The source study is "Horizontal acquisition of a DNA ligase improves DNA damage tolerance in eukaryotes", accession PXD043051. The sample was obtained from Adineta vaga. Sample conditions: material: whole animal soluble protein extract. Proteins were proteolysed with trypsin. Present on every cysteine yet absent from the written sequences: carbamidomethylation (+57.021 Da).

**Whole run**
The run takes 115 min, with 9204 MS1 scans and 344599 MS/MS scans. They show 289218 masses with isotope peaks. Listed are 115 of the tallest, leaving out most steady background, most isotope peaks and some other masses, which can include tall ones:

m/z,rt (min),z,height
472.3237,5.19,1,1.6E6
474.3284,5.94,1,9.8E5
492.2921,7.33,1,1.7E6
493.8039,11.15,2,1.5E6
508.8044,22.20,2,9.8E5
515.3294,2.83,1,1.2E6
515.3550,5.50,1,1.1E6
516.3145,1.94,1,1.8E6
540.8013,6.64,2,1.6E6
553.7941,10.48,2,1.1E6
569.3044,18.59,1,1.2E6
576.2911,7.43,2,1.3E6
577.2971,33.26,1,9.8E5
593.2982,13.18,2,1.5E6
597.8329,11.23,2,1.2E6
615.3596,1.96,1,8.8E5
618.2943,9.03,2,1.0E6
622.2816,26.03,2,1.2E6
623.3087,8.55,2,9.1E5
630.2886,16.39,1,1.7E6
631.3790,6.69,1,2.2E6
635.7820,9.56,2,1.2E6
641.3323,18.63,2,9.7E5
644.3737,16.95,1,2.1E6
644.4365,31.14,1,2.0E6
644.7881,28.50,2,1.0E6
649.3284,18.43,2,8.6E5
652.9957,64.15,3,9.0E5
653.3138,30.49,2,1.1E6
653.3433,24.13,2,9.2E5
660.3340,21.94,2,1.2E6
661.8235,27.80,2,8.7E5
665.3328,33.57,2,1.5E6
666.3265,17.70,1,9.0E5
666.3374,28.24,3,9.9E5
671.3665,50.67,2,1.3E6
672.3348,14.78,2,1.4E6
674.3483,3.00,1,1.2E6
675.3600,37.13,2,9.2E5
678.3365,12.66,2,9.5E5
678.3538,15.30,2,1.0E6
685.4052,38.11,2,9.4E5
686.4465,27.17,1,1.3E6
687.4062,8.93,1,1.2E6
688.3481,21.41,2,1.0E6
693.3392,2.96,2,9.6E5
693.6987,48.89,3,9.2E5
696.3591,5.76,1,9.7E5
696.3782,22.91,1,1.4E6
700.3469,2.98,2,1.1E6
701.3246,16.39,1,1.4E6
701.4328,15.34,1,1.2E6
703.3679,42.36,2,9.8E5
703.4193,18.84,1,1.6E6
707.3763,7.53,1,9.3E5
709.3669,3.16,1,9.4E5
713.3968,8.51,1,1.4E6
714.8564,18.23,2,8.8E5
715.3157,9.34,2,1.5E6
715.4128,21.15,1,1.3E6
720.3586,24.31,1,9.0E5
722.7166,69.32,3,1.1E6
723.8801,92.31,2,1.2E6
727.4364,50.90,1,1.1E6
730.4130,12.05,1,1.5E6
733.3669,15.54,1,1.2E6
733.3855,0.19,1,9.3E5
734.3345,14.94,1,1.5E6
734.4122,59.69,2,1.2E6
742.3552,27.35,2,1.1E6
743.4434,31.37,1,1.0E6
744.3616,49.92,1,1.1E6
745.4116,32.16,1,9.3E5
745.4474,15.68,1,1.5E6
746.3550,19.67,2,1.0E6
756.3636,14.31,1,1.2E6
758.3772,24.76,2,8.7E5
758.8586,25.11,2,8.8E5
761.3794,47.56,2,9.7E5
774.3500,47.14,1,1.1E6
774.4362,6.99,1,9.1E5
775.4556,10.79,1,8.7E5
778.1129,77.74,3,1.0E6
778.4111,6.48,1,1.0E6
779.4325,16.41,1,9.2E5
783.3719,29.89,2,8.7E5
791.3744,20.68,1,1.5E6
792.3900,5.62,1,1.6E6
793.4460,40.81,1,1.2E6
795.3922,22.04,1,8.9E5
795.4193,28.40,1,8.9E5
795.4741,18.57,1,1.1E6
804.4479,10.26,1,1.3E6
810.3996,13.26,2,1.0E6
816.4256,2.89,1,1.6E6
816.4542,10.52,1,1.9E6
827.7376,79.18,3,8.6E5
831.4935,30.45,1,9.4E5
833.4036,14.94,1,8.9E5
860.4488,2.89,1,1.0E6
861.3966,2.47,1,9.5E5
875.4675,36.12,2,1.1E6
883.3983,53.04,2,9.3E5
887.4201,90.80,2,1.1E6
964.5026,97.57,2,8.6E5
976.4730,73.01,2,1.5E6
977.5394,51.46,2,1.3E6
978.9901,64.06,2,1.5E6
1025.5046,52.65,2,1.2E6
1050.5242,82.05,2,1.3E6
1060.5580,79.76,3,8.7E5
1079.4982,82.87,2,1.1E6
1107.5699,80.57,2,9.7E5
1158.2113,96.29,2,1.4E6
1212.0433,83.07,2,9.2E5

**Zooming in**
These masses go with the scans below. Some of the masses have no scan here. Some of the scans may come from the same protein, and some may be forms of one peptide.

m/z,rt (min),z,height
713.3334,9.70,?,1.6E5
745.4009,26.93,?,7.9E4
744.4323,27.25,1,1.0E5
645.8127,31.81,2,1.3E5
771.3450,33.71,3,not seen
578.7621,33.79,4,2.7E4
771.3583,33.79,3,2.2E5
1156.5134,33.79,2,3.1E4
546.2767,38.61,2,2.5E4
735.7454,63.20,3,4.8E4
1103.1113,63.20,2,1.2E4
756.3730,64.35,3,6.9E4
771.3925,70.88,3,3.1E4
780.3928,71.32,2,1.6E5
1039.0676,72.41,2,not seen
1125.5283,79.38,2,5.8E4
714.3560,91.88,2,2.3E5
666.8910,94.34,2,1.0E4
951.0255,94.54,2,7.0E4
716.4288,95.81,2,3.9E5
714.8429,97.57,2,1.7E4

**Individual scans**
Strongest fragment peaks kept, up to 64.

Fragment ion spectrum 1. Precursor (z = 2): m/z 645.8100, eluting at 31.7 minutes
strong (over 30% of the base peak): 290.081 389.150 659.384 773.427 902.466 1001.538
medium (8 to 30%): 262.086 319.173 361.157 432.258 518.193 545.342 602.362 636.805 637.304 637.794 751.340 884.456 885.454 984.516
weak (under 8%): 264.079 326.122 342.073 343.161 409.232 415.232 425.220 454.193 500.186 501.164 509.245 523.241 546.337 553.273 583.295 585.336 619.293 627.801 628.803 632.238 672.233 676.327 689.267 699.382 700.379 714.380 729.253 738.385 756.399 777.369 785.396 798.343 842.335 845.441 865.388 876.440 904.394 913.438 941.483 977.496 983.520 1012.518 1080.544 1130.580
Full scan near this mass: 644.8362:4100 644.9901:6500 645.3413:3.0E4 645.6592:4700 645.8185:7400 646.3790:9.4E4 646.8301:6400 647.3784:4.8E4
Sequences that fit:
  CEVENGGLLGSR (confident, 99%)
Fragment annotation:
* 319.17 = y3
* 432.26 = y4
* 545.34 = y5
* 602.36 = y6
* 659.38 = y7
* 773.43 = y8
* 902.47 = y9
* 1001.54 = y10
* 1130.58 = y11
* 290.08 = b2
* 389.15 = b3
* 518.19 = b4
* 632.24 = b5
* 415.23 = y4-NH3
* 585.34 = y6-NH3
* 756.40 = y8-NH3
* 884.46 = y9-H2O
* 983.52 = y10-H2O
* 984.52 = y10-NH3
* 500.19 = b4-H2O
* 672.23 = b6-NH3
* 729.25 = b7-NH3
* 842.34 = b8-NH3
* 262.09 = a2
* 361.16 = a3
* 636.81 = prec-H2O++
* 343.16 = int. VEN
* 637.30 = prec-H2O++ isotope

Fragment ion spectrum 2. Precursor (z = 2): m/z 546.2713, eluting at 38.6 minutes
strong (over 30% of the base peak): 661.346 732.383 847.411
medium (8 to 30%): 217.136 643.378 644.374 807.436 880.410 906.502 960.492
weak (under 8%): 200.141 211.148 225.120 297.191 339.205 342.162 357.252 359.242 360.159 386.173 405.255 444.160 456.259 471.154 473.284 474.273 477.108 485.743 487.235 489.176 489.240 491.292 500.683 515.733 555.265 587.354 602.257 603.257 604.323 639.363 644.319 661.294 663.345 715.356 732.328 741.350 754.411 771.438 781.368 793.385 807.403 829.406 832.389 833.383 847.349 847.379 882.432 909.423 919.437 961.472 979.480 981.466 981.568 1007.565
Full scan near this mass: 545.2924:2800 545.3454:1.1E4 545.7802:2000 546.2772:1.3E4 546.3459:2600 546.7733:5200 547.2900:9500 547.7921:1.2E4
Sequences that fit:
  MIDAGMNIAR (confident, 99%)
Fragment annotation:
* 359.24 = y3
* 473.28 = y4
* 604.32 = y5
* 661.35 = y6
* 732.38 = y7
* 847.41 = y8
* 960.49 = y9
* 360.16 = b3
* 456.26 = y4-NH3
* 644.32 = y6-NH3
* 715.36 = y7-NH3
* 829.41 = y8-H2O
* 217.14 = a2

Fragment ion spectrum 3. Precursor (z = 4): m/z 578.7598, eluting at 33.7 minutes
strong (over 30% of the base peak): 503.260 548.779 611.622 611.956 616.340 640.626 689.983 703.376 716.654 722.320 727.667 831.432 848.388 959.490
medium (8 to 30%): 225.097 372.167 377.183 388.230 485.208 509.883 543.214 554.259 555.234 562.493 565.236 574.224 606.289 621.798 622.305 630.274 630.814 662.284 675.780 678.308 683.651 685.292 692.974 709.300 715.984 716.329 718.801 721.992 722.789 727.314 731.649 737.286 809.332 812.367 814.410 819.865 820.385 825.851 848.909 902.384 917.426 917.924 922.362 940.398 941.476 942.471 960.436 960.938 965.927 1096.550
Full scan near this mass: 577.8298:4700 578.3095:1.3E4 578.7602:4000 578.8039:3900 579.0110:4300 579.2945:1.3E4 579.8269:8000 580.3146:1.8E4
Sequences that fit:
  MNFSHGSYEYHQTS[+27.9949]INNVR (possible, 50%)
  MNFSHGSYEYHQT[+27.9949]SINNVR (possible, 40%)
Fragment annotation, assuming the first:
* 388.23 = y3
* 831.43 = y7
* 959.49 = y8
* 1096.55 = y9
* 548.78 = y9++
* 848.39 = y14++
* 960.44 = y16++
* 640.63 = y16+++
* 727.67 = y18+++
* 814.41 = y7-NH3
* 941.48 = y8-H2O
* 942.47 = y8-NH3
* 621.80 = y10-NH3++
* 372.17 = int. FSH
* 960.94 = y16++ isotope

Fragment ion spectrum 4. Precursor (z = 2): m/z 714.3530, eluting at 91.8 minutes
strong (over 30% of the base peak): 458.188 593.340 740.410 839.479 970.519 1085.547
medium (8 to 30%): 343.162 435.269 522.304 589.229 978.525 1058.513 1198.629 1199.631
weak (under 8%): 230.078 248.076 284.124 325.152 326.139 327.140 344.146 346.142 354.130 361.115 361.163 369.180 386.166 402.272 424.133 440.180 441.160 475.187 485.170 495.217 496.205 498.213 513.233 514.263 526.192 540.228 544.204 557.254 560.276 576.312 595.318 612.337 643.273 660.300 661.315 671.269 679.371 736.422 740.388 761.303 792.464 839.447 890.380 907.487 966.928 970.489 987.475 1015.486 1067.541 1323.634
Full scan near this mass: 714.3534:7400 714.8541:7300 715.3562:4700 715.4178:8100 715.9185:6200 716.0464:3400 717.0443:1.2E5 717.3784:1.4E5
Sequences that fit:
  NDLDMVFASFIR (confident, 99%)
Fragment annotation:
* 435.27 = y3
* 522.30 = y4
* 593.34 = y5
* 740.41 = y6
* 839.48 = y7
* 970.52 = y8
* 1085.55 = y9
* 1198.63 = y10
* 230.08 = b2
* 343.16 = b3
* 458.19 = b4
* 589.23 = b5
* 576.31 = y5-NH3
* 1067.54 = y9-H2O
* 325.15 = b3-H2O
* 326.14 = b3-NH3
* 440.18 = b4-H2O
* 441.16 = b4-NH3
* 671.27 = b6-NH3
* 344.15 = int. DLD
* 346.14 = int. DMV
* 475.19 = int. DLDM

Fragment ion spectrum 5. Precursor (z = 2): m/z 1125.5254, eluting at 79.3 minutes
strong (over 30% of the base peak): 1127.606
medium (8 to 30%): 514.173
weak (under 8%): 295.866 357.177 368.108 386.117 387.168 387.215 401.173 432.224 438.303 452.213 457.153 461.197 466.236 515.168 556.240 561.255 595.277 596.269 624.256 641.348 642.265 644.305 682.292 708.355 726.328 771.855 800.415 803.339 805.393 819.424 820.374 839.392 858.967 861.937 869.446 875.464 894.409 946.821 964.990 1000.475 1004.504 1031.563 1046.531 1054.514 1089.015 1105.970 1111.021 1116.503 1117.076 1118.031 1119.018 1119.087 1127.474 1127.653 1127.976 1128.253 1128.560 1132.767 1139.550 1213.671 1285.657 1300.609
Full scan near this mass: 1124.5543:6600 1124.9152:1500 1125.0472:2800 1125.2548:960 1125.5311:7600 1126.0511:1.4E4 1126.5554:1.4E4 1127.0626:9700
Sequences that fit:
  CN[-17.0265]QAGKPVICATQMLESMTK (unlikely, 25%)
  CNQ[-17.0265]AGKPVICATQMLESMTK (unlikely, 15%)
  another sequence or form (possible, 60%)
Fragment annotation, assuming the first:
* 466.24 = y4
* 595.28 = y5
* 708.36 = y6
* 839.39 = y7
* 1139.55 = y10
* 386.12 = b3
* 457.15 = b4
* 514.17 = b5
* 642.27 = b6
* 771.86 = b14++
* 368.11 = b3-H2O
* 624.26 = b6-H2O
* 820.37 = b8-H2O
* 1116.50 = prec-H2O++

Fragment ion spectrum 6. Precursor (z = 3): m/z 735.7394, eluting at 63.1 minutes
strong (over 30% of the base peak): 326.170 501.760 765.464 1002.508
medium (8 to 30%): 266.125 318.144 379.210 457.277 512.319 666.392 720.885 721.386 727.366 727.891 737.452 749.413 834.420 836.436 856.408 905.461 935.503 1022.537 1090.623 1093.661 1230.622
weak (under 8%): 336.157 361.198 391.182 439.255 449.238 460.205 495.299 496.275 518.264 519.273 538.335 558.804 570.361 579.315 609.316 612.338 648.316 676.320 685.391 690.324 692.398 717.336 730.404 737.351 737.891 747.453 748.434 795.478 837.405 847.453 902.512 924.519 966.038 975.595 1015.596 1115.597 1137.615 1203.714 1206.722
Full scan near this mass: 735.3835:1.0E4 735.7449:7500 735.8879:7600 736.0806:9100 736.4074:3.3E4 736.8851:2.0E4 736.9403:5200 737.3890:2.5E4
Sequences that fit: unidentified

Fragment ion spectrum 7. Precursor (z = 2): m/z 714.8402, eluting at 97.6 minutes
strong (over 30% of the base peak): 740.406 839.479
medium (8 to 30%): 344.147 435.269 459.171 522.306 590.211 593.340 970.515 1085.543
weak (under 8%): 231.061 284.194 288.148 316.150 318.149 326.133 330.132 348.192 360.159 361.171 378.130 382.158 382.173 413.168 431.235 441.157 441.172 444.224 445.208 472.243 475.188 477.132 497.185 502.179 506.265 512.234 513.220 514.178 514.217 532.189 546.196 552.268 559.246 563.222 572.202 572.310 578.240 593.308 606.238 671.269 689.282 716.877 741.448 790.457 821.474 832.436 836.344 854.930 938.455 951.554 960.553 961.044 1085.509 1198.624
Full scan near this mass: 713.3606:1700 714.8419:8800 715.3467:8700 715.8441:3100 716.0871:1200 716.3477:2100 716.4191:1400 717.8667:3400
Compared with scan 4, this peptide measures about 0.97 Da heavier. Recurring here: scan 4's y3, y4, y5, y6, y7, y8, y9 and y10. Moved by the same mass: that scan's b4 to 459.17, b5 to 590.21.
Sequences that fit:
  N[+0.9840]DLDMVFASFIR (confident, 99%)
Fragment annotation:
* 435.27 = y3
* 522.31 = y4
* 593.34 = y5
* 740.41 = y6
* 839.48 = y7
* 970.52 = y8
* 1085.54 = y9
* 1198.62 = y10
* 231.06 = b2
* 344.15 = b3
* 459.17 = b4
* 590.21 = b5
* 689.28 = b6
* 836.34 = b7
* 821.47 = y7-H2O
* 326.13 = b3-H2O
* 441.16 = b4-H2O
* 572.20 = b5-H2O
* 671.27 = b6-H2O
* 316.15 = a3
* 348.19 = int. SFI
* 360.16 = int. LDM
* 475.19 = int. DLDM

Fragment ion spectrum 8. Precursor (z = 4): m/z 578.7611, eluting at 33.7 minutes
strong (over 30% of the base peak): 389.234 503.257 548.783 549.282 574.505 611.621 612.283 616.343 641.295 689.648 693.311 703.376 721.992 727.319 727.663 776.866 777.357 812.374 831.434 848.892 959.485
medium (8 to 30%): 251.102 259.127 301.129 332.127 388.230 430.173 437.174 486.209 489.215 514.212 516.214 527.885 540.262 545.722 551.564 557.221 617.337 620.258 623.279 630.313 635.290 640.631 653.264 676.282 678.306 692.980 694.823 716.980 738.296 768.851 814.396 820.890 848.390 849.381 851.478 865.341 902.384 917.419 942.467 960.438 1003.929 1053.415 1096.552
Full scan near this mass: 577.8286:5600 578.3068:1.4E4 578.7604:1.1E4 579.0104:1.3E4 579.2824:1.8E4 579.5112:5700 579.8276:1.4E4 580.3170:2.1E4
Sequences that fit:
  MNFSHGSYEYHQTS[+27.9949]INNVR (possible, 50%)
  MNFSHGSYEYHQT[+27.9949]SINNVR (possible, 40%)
Fragment annotation, assuming the first:
* 388.23 = y3
* 831.43 = y7
* 959.49 = y8
* 1096.55 = y9
* 548.78 = y9++
* 630.31 = y10++
* 694.82 = y11++
* 848.39 = y14++
* 611.62 = y15+++
* 960.44 = y16++
* 640.63 = y16+++
* 689.65 = y17+++
* 727.66 = y18+++
* 1053.42 = b9
* 814.40 = y7-NH3
* 942.47 = y8-NH3
* 540.26 = y9-NH3++
* 574.51 = prec-NH3++++
* 430.17 = int. EYH
* 486.21 = int. NFSH
* 848.89 = y14++ isotope

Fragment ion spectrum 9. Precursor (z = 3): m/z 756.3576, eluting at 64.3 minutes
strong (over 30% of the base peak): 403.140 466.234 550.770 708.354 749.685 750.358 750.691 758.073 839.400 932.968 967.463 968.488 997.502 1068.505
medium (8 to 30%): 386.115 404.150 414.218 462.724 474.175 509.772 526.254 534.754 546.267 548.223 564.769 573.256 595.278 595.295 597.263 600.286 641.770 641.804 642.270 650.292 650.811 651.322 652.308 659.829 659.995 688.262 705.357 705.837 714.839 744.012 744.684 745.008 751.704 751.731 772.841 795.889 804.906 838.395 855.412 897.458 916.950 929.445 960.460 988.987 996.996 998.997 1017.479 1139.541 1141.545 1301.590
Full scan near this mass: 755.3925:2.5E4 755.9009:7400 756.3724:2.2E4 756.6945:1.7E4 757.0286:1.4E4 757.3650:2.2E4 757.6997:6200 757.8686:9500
Sequences that fit:
  CNQAGKPVICATQMLESMTK (confident, 99%)
Fragment annotation:
* 466.23 = y4
* 595.28 = y5
* 708.35 = y6
* 839.40 = y7
* 967.46 = y8
* 1068.51 = y9
* 534.75 = y9++
* 1139.54 = y10
* 650.29 = y11++
* 804.91 = y14++
* 897.46 = y16++
* 932.97 = y17++
* 997.00 = y18++
* 403.14 = b3
* 474.18 = b4
* 855.41 = b8
* 968.49 = b9
* 564.77 = b10++
* 600.29 = b11++
* 650.81 = b12++
* 714.84 = b13++
* 641.77 = y11-NH3++
* 795.89 = y14-H2O++
* 386.12 = b3-NH3
* 642.27 = b6-NH3
* 838.40 = b8-NH3
* 641.80 = b12-H2O++
* 705.84 = b13-H2O++
* 750.36 = prec-H2O+++
* 750.69 = prec-NH3+++
* 997.50 = y18++ isotope

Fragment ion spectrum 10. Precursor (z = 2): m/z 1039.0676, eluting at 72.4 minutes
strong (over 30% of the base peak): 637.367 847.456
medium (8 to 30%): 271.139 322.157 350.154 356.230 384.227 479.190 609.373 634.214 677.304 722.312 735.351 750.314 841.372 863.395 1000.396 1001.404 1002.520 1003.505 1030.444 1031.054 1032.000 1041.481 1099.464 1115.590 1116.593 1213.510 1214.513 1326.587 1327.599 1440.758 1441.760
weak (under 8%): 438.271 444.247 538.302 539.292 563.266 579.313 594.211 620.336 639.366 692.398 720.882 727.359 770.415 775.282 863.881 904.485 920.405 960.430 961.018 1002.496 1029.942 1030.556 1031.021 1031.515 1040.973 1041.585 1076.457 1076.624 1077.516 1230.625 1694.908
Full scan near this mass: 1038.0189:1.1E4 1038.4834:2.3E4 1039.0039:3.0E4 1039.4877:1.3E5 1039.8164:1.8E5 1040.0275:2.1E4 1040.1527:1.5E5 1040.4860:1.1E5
Sequences that fit: not identified

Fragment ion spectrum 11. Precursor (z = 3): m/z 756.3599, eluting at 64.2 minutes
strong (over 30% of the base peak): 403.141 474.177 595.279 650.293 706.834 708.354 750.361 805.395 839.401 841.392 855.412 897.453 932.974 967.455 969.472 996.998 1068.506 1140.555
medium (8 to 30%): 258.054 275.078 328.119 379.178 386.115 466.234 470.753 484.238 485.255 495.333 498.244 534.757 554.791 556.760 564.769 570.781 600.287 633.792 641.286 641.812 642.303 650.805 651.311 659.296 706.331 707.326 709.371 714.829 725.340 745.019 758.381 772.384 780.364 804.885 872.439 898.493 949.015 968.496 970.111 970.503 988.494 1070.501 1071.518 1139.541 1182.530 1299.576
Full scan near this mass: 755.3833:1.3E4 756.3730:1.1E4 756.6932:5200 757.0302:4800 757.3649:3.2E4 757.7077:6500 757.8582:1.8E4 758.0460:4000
The same precursor as scan 9 and at about the same time. The peaks in common include scan 9's y8, y9, y9++, y10, y11++, y16++, y17++ and y18++.
Sequences that fit:
  CNQAGKPVICATQMLESMTK (confident, 99%)
Fragment annotation:
* 466.23 = y4
* 595.28 = y5
* 708.35 = y6
* 839.40 = y7
* 967.46 = y8
* 484.24 = y8++
* 1068.51 = y9
* 534.76 = y9++
* 1139.54 = y10
* 1299.58 = y11
* 650.29 = y11++
* 706.83 = y12++
* 804.89 = y14++
* 897.45 = y16++
* 932.97 = y17++
* 997.00 = y18++
* 275.08 = b2
* 403.14 = b3
* 474.18 = b4
* 659.30 = b6
* 855.41 = b8
* 968.50 = b9
* 564.77 = b10++
* 600.29 = b11++
* 650.81 = b12++
* 714.83 = b13++
* 780.36 = b14++
* 988.49 = y18-NH3++
* 258.05 = b2-NH3
* 386.12 = b3-NH3
* 641.29 = b6-H2O
* 1182.53 = b11-NH3
* 641.81 = b12-H2O++
* 642.30 = b12-NH3++
* 706.33 = b13-NH3++
* 750.36 = prec-H2O+++
* 651.31 = b12++ isotope

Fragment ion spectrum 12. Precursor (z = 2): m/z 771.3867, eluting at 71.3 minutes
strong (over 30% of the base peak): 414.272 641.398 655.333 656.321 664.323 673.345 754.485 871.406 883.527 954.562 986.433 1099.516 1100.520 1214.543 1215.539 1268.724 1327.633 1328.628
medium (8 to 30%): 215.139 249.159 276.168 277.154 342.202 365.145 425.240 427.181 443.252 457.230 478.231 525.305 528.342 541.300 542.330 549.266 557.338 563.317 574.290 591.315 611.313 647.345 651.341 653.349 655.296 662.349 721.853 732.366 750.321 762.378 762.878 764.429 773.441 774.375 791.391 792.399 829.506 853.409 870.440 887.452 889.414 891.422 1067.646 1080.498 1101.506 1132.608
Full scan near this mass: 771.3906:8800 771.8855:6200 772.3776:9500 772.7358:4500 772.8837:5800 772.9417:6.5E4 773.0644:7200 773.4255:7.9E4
Sequences that fit:
  TLLDIDS[-18.0106]EPWNTR (unlikely, 35%)
  TLLDIDSE[-18.0106]PWNTR (unlikely, 25%)
  TLLDID[-18.0106]SEPWNTR (unlikely, 20%)
  TLLDIDSEPWNT[-18.0106]R (unlikely, 10%)
Fragment annotation, assuming the first:
* 276.17 = y2
* 673.35 = y5
* 871.41 = y7
* 986.43 = y8
* 1099.52 = y9
* 1214.54 = y10
* 1327.63 = y11
* 664.32 = y11++
* 215.14 = b2
* 443.25 = b4
* 655.33 = y5-H2O
* 656.32 = y5-NH3
* 853.41 = y7-H2O
* 425.24 = b4-H2O
* 653.35 = b6-H2O
* 762.38 = prec-H2O++
* 762.88 = prec-NH3++
* 342.20 = int. LLD
* 427.18 = int. IDS[-18.0106]E
* 457.23 = int. LDID
* 1100.52 = y9 isotope
* 1215.54 = y10 isotope
* 1328.63 = y11 isotope

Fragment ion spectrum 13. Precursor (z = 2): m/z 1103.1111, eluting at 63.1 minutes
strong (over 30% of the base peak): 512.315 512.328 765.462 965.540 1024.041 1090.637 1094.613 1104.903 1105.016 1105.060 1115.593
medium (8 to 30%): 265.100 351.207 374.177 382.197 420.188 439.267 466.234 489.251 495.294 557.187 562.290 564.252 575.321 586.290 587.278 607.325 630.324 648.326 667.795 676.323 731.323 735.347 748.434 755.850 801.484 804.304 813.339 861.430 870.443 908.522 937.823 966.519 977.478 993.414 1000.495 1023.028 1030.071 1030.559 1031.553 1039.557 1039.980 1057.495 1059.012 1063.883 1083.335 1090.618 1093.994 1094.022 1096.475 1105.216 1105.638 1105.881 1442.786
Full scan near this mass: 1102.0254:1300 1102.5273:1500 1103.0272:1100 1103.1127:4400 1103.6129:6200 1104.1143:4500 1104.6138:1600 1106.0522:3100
Sequences that fit: no confident match

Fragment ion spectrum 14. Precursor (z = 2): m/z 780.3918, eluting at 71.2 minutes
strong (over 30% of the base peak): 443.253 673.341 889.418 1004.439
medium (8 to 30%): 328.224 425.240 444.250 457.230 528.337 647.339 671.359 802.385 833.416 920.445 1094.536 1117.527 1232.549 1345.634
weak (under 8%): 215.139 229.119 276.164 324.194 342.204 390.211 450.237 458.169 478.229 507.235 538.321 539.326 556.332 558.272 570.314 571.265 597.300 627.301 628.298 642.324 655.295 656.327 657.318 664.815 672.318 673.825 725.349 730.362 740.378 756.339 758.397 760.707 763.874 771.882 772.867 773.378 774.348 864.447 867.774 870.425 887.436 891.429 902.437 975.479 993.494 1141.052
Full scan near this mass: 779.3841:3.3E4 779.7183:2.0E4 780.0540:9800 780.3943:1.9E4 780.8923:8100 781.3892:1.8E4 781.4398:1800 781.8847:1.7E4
Sequences that fit:
  TLLDIDSEPWNTR (confident, 99%)
Fragment annotation:
* 276.16 = y2
* 390.21 = y3
* 673.34 = y5
* 802.39 = y6
* 889.42 = y7
* 1004.44 = y8
* 1117.53 = y9
* 1232.55 = y10
* 1345.63 = y11
* 215.14 = b2
* 328.22 = b3
* 443.25 = b4
* 556.33 = b5
* 671.36 = b6
* 758.40 = b7
* 887.44 = b8
* 558.27 = y4-H2O
* 656.33 = y5-NH3
* 664.82 = y11-NH3++
* 425.24 = b4-H2O
* 538.32 = b5-H2O
* 740.38 = b7-H2O
* 528.34 = a5
* 771.88 = prec-NH3++
* 229.12 = int. LD
* 342.20 = int. LLD
* 457.23 = int. LDID

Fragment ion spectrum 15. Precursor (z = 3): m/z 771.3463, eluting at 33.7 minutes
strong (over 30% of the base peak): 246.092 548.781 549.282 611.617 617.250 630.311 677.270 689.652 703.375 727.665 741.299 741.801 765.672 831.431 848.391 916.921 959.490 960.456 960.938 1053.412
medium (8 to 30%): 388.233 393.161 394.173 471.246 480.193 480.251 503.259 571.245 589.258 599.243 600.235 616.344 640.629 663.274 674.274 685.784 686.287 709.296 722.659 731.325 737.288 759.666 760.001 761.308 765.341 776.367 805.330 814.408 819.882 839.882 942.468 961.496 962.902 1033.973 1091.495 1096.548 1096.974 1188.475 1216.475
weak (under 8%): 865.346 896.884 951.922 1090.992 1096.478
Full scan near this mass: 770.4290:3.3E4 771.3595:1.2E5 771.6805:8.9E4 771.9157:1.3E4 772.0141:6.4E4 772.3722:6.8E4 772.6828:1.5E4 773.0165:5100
Sequences that fit:
  MNFSHGSYEYHQTS[+27.9949]INNVR (possible, 50%)
  MNFSHGSYEYHQT[+27.9949]SINNVR (possible, 40%)
  another sequence or form (unlikely, 10%)
Fragment annotation, assuming the first:
* 388.23 = y3
* 831.43 = y7
* 959.49 = y8
* 480.25 = y8++
* 1096.55 = y9
* 548.78 = y9++
* 630.31 = y10++
* 776.37 = y12++
* 819.88 = y13++
* 848.39 = y14++
* 916.92 = y15++
* 640.63 = y16+++
* 1033.97 = y17++
* 689.65 = y17+++
* 1090.99 = y18++
* 727.67 = y18+++
* 246.09 = b2
* 393.16 = b3
* 480.19 = b4
* 617.25 = b5
* 674.27 = b6
* 761.31 = b7
* 1053.41 = b9
* 1216.48 = b10
* 677.27 = b11++
* 741.30 = b12++
* 962.90 = b16++
* 814.41 = y7-NH3
* 942.47 = y8-NH3
* 471.25 = y8-H2O++
* 839.88 = y14-NH3++
* 951.92 = y16-NH3++
* 599.24 = b5-H2O
* 896.88 = b15-H2O++
* 589.26 = a5
* 1188.48 = a10
* 765.34 = prec-H2O+++
* 765.67 = prec-NH3+++
* 549.28 = y9++ isotope
* 741.80 = b12++ isotope
* 1091.50 = y18++ isotope

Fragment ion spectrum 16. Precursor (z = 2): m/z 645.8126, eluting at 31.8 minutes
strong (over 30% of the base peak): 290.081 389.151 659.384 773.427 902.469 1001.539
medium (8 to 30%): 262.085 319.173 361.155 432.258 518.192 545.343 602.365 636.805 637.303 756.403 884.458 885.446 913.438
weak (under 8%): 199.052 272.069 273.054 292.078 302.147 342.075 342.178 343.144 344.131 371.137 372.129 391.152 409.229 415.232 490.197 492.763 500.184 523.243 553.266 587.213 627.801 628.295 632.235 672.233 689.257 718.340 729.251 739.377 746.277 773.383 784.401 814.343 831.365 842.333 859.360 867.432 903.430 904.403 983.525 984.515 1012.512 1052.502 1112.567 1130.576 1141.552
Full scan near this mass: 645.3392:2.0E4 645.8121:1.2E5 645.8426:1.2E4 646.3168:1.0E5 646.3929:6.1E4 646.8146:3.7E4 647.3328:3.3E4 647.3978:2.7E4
Same precursor as scan 1 and at about the same time. Recurring here: scan 1's y4, y5, y6, y7, y8, y9, y10 and y11.
Sequences that fit:
  CEVENGGLLGSR (confident, 99%)
Fragment annotation:
* 319.17 = y3
* 432.26 = y4
* 545.34 = y5
* 602.37 = y6
* 659.38 = y7
* 773.43 = y8
* 902.47 = y9
* 1001.54 = y10
* 1130.58 = y11
* 290.08 = b2
* 389.15 = b3
* 518.19 = b4
* 632.24 = b5
* 689.26 = b6
* 746.28 = b7
* 859.36 = b8
* 302.15 = y3-NH3
* 415.23 = y4-NH3
* 756.40 = y8-NH3
* 884.46 = y9-H2O
* 885.45 = y9-NH3
* 983.53 = y10-H2O
* 984.52 = y10-NH3
* 492.76 = y10-NH3++
* 1112.57 = y11-H2O
* 272.07 = b2-H2O
* 371.14 = b3-H2O
* 500.18 = b4-H2O
* 672.23 = b6-NH3
* 729.25 = b7-NH3
* 842.33 = b8-NH3
* 262.09 = a2
* 361.16 = a3
* 490.20 = a4
* 831.37 = a8
* 636.81 = prec-H2O++
* 342.18 = int. NGGL
* 637.30 = prec-H2O++ isotope

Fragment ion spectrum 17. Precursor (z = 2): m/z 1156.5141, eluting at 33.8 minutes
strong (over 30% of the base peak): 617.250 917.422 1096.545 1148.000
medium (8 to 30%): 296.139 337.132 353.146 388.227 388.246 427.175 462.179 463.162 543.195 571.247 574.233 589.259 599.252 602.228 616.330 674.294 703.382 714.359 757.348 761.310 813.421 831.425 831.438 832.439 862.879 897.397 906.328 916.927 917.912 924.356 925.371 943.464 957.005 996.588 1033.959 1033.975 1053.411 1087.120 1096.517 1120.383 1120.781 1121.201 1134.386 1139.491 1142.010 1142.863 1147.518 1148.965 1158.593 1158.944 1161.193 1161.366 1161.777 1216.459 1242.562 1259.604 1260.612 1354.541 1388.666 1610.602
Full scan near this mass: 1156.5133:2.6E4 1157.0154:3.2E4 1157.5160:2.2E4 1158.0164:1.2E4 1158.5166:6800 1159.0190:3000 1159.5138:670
Sequences that fit:
  MNFSHGSYEYHQTS[+27.9949]INNVR (possible, 50%)
  MNFSHGSYEYHQT[+27.9949]SINNVR (possible, 40%)
  another sequence or form (unlikely, 10%)
Fragment annotation, assuming the first:
* 388.23 = y3
* 831.44 = y7
* 1096.55 = y9
* 1259.60 = y10
* 1388.67 = y11
* 916.93 = y15++
* 1033.98 = y17++
* 617.25 = b5
* 761.31 = b7
* 924.36 = b8
* 1053.41 = b9
* 1216.46 = b10
* 813.42 = y7-H2O
* 1242.56 = y10-NH3
* 462.18 = b4-H2O
* 463.16 = b4-NH3
* 589.26 = a5
* 1147.52 = prec-H2O++
* 1148.00 = prec-NH3++

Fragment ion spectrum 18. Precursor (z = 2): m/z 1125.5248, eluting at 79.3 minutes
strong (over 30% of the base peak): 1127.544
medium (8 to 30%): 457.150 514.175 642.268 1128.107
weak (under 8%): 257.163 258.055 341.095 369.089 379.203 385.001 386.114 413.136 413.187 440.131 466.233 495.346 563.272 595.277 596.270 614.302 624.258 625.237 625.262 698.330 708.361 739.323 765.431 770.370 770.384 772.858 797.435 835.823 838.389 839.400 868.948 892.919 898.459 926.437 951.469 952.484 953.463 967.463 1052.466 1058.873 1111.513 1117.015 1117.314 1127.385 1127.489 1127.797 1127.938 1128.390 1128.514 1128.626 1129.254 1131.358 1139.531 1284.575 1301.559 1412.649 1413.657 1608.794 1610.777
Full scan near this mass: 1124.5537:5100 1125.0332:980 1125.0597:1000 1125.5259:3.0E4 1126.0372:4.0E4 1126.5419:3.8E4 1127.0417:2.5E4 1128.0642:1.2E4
Compared with scan 9, this peptide measures about 17.02 Da lighter. Shared peaks include scan 9's y4, y5, y6, y7, y8 and y10. Shifted by that mass: scan 9's b3 to 386.11, b4 to 457.15, b8 to 838.39, b9 to 951.47.
Sequences that fit:
  CN[-17.0265]QAGKPVICATQMLESMTK (possible, 55%)
  CNQ[-17.0265]AGKPVICATQMLESMTK (unlikely, 20%)
  another sequence or form (unlikely, 25%)
Fragment annotation, assuming the first:
* 379.20 = y3
* 466.23 = y4
* 595.28 = y5
* 708.36 = y6
* 839.40 = y7
* 967.46 = y8
* 1139.53 = y10
* 1412.65 = y12
* 1608.79 = y14
* 868.95 = y15++
* 258.06 = b2
* 386.11 = b3
* 457.15 = b4
* 514.18 = b5
* 642.27 = b6
* 739.32 = b7
* 838.39 = b8
* 951.47 = b9
* 1111.51 = b10
* 892.92 = b16++
* 1052.47 = b19++
* 698.33 = y12-NH3++
* 369.09 = b3-NH3
* 440.13 = b4-NH3
* 624.26 = b6-H2O
* 625.24 = b6-NH3
* 1117.02 = prec-NH3++
* 257.16 = int. AGK
* 1413.66 = y12 isotope

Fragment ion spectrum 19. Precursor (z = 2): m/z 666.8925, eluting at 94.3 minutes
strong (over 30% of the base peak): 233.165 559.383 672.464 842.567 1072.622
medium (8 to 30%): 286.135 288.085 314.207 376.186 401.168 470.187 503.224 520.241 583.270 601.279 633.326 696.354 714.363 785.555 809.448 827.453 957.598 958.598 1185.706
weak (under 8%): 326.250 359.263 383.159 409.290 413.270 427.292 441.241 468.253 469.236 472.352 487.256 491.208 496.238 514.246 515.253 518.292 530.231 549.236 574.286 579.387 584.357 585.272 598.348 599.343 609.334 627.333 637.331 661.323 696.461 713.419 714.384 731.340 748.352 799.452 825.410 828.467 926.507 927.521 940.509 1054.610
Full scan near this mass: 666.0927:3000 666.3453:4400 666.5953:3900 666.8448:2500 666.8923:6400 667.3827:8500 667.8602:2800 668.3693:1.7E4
Sequences that fit:
  FIDDGLLSLLVK (possible, 50%)
  FIDDGLISLLVK (possible, 50%)
Fragment annotation, assuming the first:
* 359.26 = y3
* 472.35 = y4
* 559.38 = y5
* 672.46 = y6
* 785.56 = y7
* 842.57 = y8
* 957.60 = y9
* 1072.62 = y10
* 1185.71 = y11
* 376.19 = b3
* 491.21 = b4
* 661.32 = b6
* 413.27 = y8-NH3++
* 1054.61 = y10-H2O
* 584.36 = y11-H2O++
* 530.23 = b5-H2O
* 233.17 = a2
* 633.33 = a6
* 288.09 = int. DDG
* 314.21 = int. LLS
* 401.17 = int. IDDG
* 427.29 = int. LLSL
* 958.60 = y9 isotope

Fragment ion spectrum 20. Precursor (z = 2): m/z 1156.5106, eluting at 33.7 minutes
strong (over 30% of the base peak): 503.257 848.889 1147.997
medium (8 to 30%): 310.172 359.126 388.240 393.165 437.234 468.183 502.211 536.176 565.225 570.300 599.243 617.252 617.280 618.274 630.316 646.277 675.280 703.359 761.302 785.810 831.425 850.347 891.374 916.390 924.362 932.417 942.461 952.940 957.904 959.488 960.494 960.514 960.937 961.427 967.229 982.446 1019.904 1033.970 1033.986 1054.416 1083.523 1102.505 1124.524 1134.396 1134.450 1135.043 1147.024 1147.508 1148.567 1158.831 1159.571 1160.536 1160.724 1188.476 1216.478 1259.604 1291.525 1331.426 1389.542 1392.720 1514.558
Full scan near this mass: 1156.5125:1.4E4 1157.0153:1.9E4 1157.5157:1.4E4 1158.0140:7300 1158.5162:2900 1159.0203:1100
Sequences that fit:
  MNFSHGSYEYHQTS[+27.9949]INNVR (possible, 45%)
  MNFSHGSYEYHQT[+27.9949]SINNVR (possible, 40%)
  another sequence or form (unlikely, 15%)
Fragment annotation, assuming the first:
* 831.43 = y7
* 959.49 = y8
* 1259.60 = y10
* 630.32 = y10++
* 1033.97 = y17++
* 393.17 = b3
* 617.25 = b5
* 761.30 = b7
* 924.36 = b8
* 1216.48 = b10
* 1019.90 = b17++
* 942.46 = y8-NH3
* 599.24 = b5-H2O
* 1188.48 = a10
* 1147.51 = prec-H2O++
* 1148.00 = prec-NH3++

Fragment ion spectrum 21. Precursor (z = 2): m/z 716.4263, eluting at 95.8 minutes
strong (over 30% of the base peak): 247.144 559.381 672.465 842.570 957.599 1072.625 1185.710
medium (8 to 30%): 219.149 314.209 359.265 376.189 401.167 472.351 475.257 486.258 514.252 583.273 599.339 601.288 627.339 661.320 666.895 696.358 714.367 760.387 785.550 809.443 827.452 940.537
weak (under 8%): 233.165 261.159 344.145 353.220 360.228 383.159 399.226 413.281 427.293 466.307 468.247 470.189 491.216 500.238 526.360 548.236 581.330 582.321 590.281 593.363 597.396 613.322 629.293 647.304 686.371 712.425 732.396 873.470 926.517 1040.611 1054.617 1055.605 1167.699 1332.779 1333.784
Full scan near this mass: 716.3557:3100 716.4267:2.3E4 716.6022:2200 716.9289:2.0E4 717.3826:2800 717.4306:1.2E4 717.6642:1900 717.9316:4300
Sequences that fit:
  VFIDDGLLSLLVK (possible, 50%)
  VFIDDGLISLLVK (possible, 50%)
Fragment annotation, assuming the first:
* 359.27 = y3
* 472.35 = y4
* 559.38 = y5
* 672.47 = y6
* 785.55 = y7
* 842.57 = y8
* 957.60 = y9
* 1072.63 = y10
* 1185.71 = y11
* 593.36 = y11++
* 1332.78 = y12
* 666.90 = y12++
* 247.14 = b2
* 360.23 = b3
* 475.26 = b4
* 590.28 = b5
* 647.30 = b6
* 760.39 = b7
* 873.47 = b8
* 1054.62 = y10-H2O
* 1055.61 = y10-NH3
* 1167.70 = y11-H2O
* 629.29 = b6-H2O
* 219.15 = a2
* 732.40 = a7
* 233.17 = int. FI-CO
* 261.16 = int. FI
* 314.21 = int. LLS
* 344.15 = int. IDD
* 376.19 = int. FID
* 399.23 = int. DGLL
* 401.17 = int. IDDG
* 427.29 = int. LLSL
* 491.22 = int. FIDD
* 1333.78 = y12 isotope

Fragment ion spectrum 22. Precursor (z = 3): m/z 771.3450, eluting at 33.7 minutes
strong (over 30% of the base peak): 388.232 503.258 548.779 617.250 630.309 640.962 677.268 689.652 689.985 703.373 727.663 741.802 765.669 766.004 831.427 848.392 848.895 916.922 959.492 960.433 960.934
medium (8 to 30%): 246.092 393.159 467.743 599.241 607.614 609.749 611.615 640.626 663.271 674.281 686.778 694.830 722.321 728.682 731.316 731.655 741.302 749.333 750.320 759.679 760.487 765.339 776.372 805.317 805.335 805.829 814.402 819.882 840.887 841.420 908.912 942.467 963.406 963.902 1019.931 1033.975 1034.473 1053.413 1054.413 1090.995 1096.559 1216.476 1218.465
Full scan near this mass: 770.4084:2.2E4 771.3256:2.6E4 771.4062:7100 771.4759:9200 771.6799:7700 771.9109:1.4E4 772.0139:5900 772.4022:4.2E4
Sequences that fit:
  MNFSHGSYEYHQT[+27.9949]SINNVR (likely, 65%)
  MNFSHGSYEYHQTS[+27.9949]INNVR (unlikely, 25%)
Fragment annotation, assuming the first:
* 388.23 = y3
* 831.43 = y7
* 959.49 = y8
* 1096.56 = y9
* 548.78 = y9++
* 630.31 = y10++
* 694.83 = y11++
* 776.37 = y12++
* 819.88 = y13++
* 848.39 = y14++
* 916.92 = y15++
* 960.43 = y16++
* 640.63 = y16+++
* 1033.98 = y17++
* 689.65 = y17+++
* 1091.00 = y18++
* 727.66 = y18+++
* 246.09 = b2
* 393.16 = b3
* 617.25 = b5
* 674.28 = b6
* 1053.41 = b9
* 1216.48 = b10
* 677.27 = b11++
* 741.30 = b12++
* 805.83 = b13++
* 1019.93 = b17++
* 814.40 = y7-NH3
* 942.47 = y8-NH3
* 599.24 = b5-H2O
* 765.34 = prec-H2O+++
* 765.67 = prec-NH3+++
* 640.96 = y16+++ isotope
* 689.99 = y17+++ isotope
* 766.00 = prec-NH3+++ isotope
* 848.90 = y14++ isotope
* 960.93 = y16++ isotope
* 1034.47 = y17++ isotope
* 1054.41 = b9 isotope

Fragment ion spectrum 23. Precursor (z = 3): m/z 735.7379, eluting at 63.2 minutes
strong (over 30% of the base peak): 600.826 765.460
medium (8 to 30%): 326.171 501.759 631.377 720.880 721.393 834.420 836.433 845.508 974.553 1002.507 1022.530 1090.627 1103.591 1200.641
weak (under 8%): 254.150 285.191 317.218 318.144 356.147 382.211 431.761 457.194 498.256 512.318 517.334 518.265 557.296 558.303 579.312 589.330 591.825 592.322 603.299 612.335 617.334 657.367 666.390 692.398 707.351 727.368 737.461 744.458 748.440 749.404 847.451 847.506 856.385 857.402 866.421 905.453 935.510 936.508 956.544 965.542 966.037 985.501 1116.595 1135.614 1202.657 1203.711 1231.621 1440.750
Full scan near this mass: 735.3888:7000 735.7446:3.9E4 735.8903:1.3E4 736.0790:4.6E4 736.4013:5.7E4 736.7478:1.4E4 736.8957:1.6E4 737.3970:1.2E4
Sequences that fit: not identified

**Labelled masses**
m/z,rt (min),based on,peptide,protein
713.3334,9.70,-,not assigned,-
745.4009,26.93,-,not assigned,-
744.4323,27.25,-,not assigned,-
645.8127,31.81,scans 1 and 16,CEVENGGLLGSR,Pyruvate kinase (A0A814KNN7)
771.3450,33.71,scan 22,MNFSHGSYEYHQT[+27.9949]SINNVR (site uncertain),Pyruvate kinase (A0A814KNN7)
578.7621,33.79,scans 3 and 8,MNFSHGSYEYHQTS[+27.9949]INNVR (site uncertain),Pyruvate kinase (A0A814KNN7)
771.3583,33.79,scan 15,MNFSHGSYEYHQTS[+27.9949]INNVR (site uncertain),Pyruvate kinase (A0A814KNN7)
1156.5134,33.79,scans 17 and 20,MNFSHGSYEYHQTS[+27.9949]INNVR (site uncertain),Pyruvate kinase (A0A814KNN7)
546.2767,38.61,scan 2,MIDAGMNIAR,Pyruvate kinase (A0A814KNN7)
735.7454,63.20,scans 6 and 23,not assigned,-
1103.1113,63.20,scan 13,not assigned,-
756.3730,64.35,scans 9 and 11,CNQAGKPVICATQMLESMTK,Pyruvate kinase (A0A814KNN7)
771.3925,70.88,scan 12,TLLDIDS[-18.0106]EPWNTR (site uncertain),Pyruvate kinase (A0A814KNN7)
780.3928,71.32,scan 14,TLLDIDSEPWNTR,Pyruvate kinase (A0A814KNN7)
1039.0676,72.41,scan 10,not assigned,-
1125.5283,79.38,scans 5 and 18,CN[-17.0265]QAGKPVICATQMLESMTK (uncertain),"Pyruvate kinase (A0A814KNN7), if the peptide is right"
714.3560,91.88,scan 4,NDLDMVFASFIR,Pyruvate kinase (A0A814KNN7)
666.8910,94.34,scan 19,FIDDGLLSLLVK (I or L uncertain),Pyruvate kinase (A0A814KNN7)
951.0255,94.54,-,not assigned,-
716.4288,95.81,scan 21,VFIDDGLLSLLVK (I or L uncertain),Pyruvate kinase (A0A814KNN7)
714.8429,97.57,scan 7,N[+0.9840]DLDMVFASFIR,Pyruvate kinase (A0A814KNN7)

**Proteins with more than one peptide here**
- Scans 1, 2, 3, 4, 7, 8, 9, 11, 12, 14, 15, 16, 17, 19, 20, 21 and 22: 8 peptides of Pyruvate kinase (XAT740_LOCUS15927, A0A814KNN7, Adineta ricciae). These scans cover residues 359-371, 392-420, 501-513, 522-533, 562-573 and 644-663 of its 890 residues. Scans 5 and 18 may belong here too.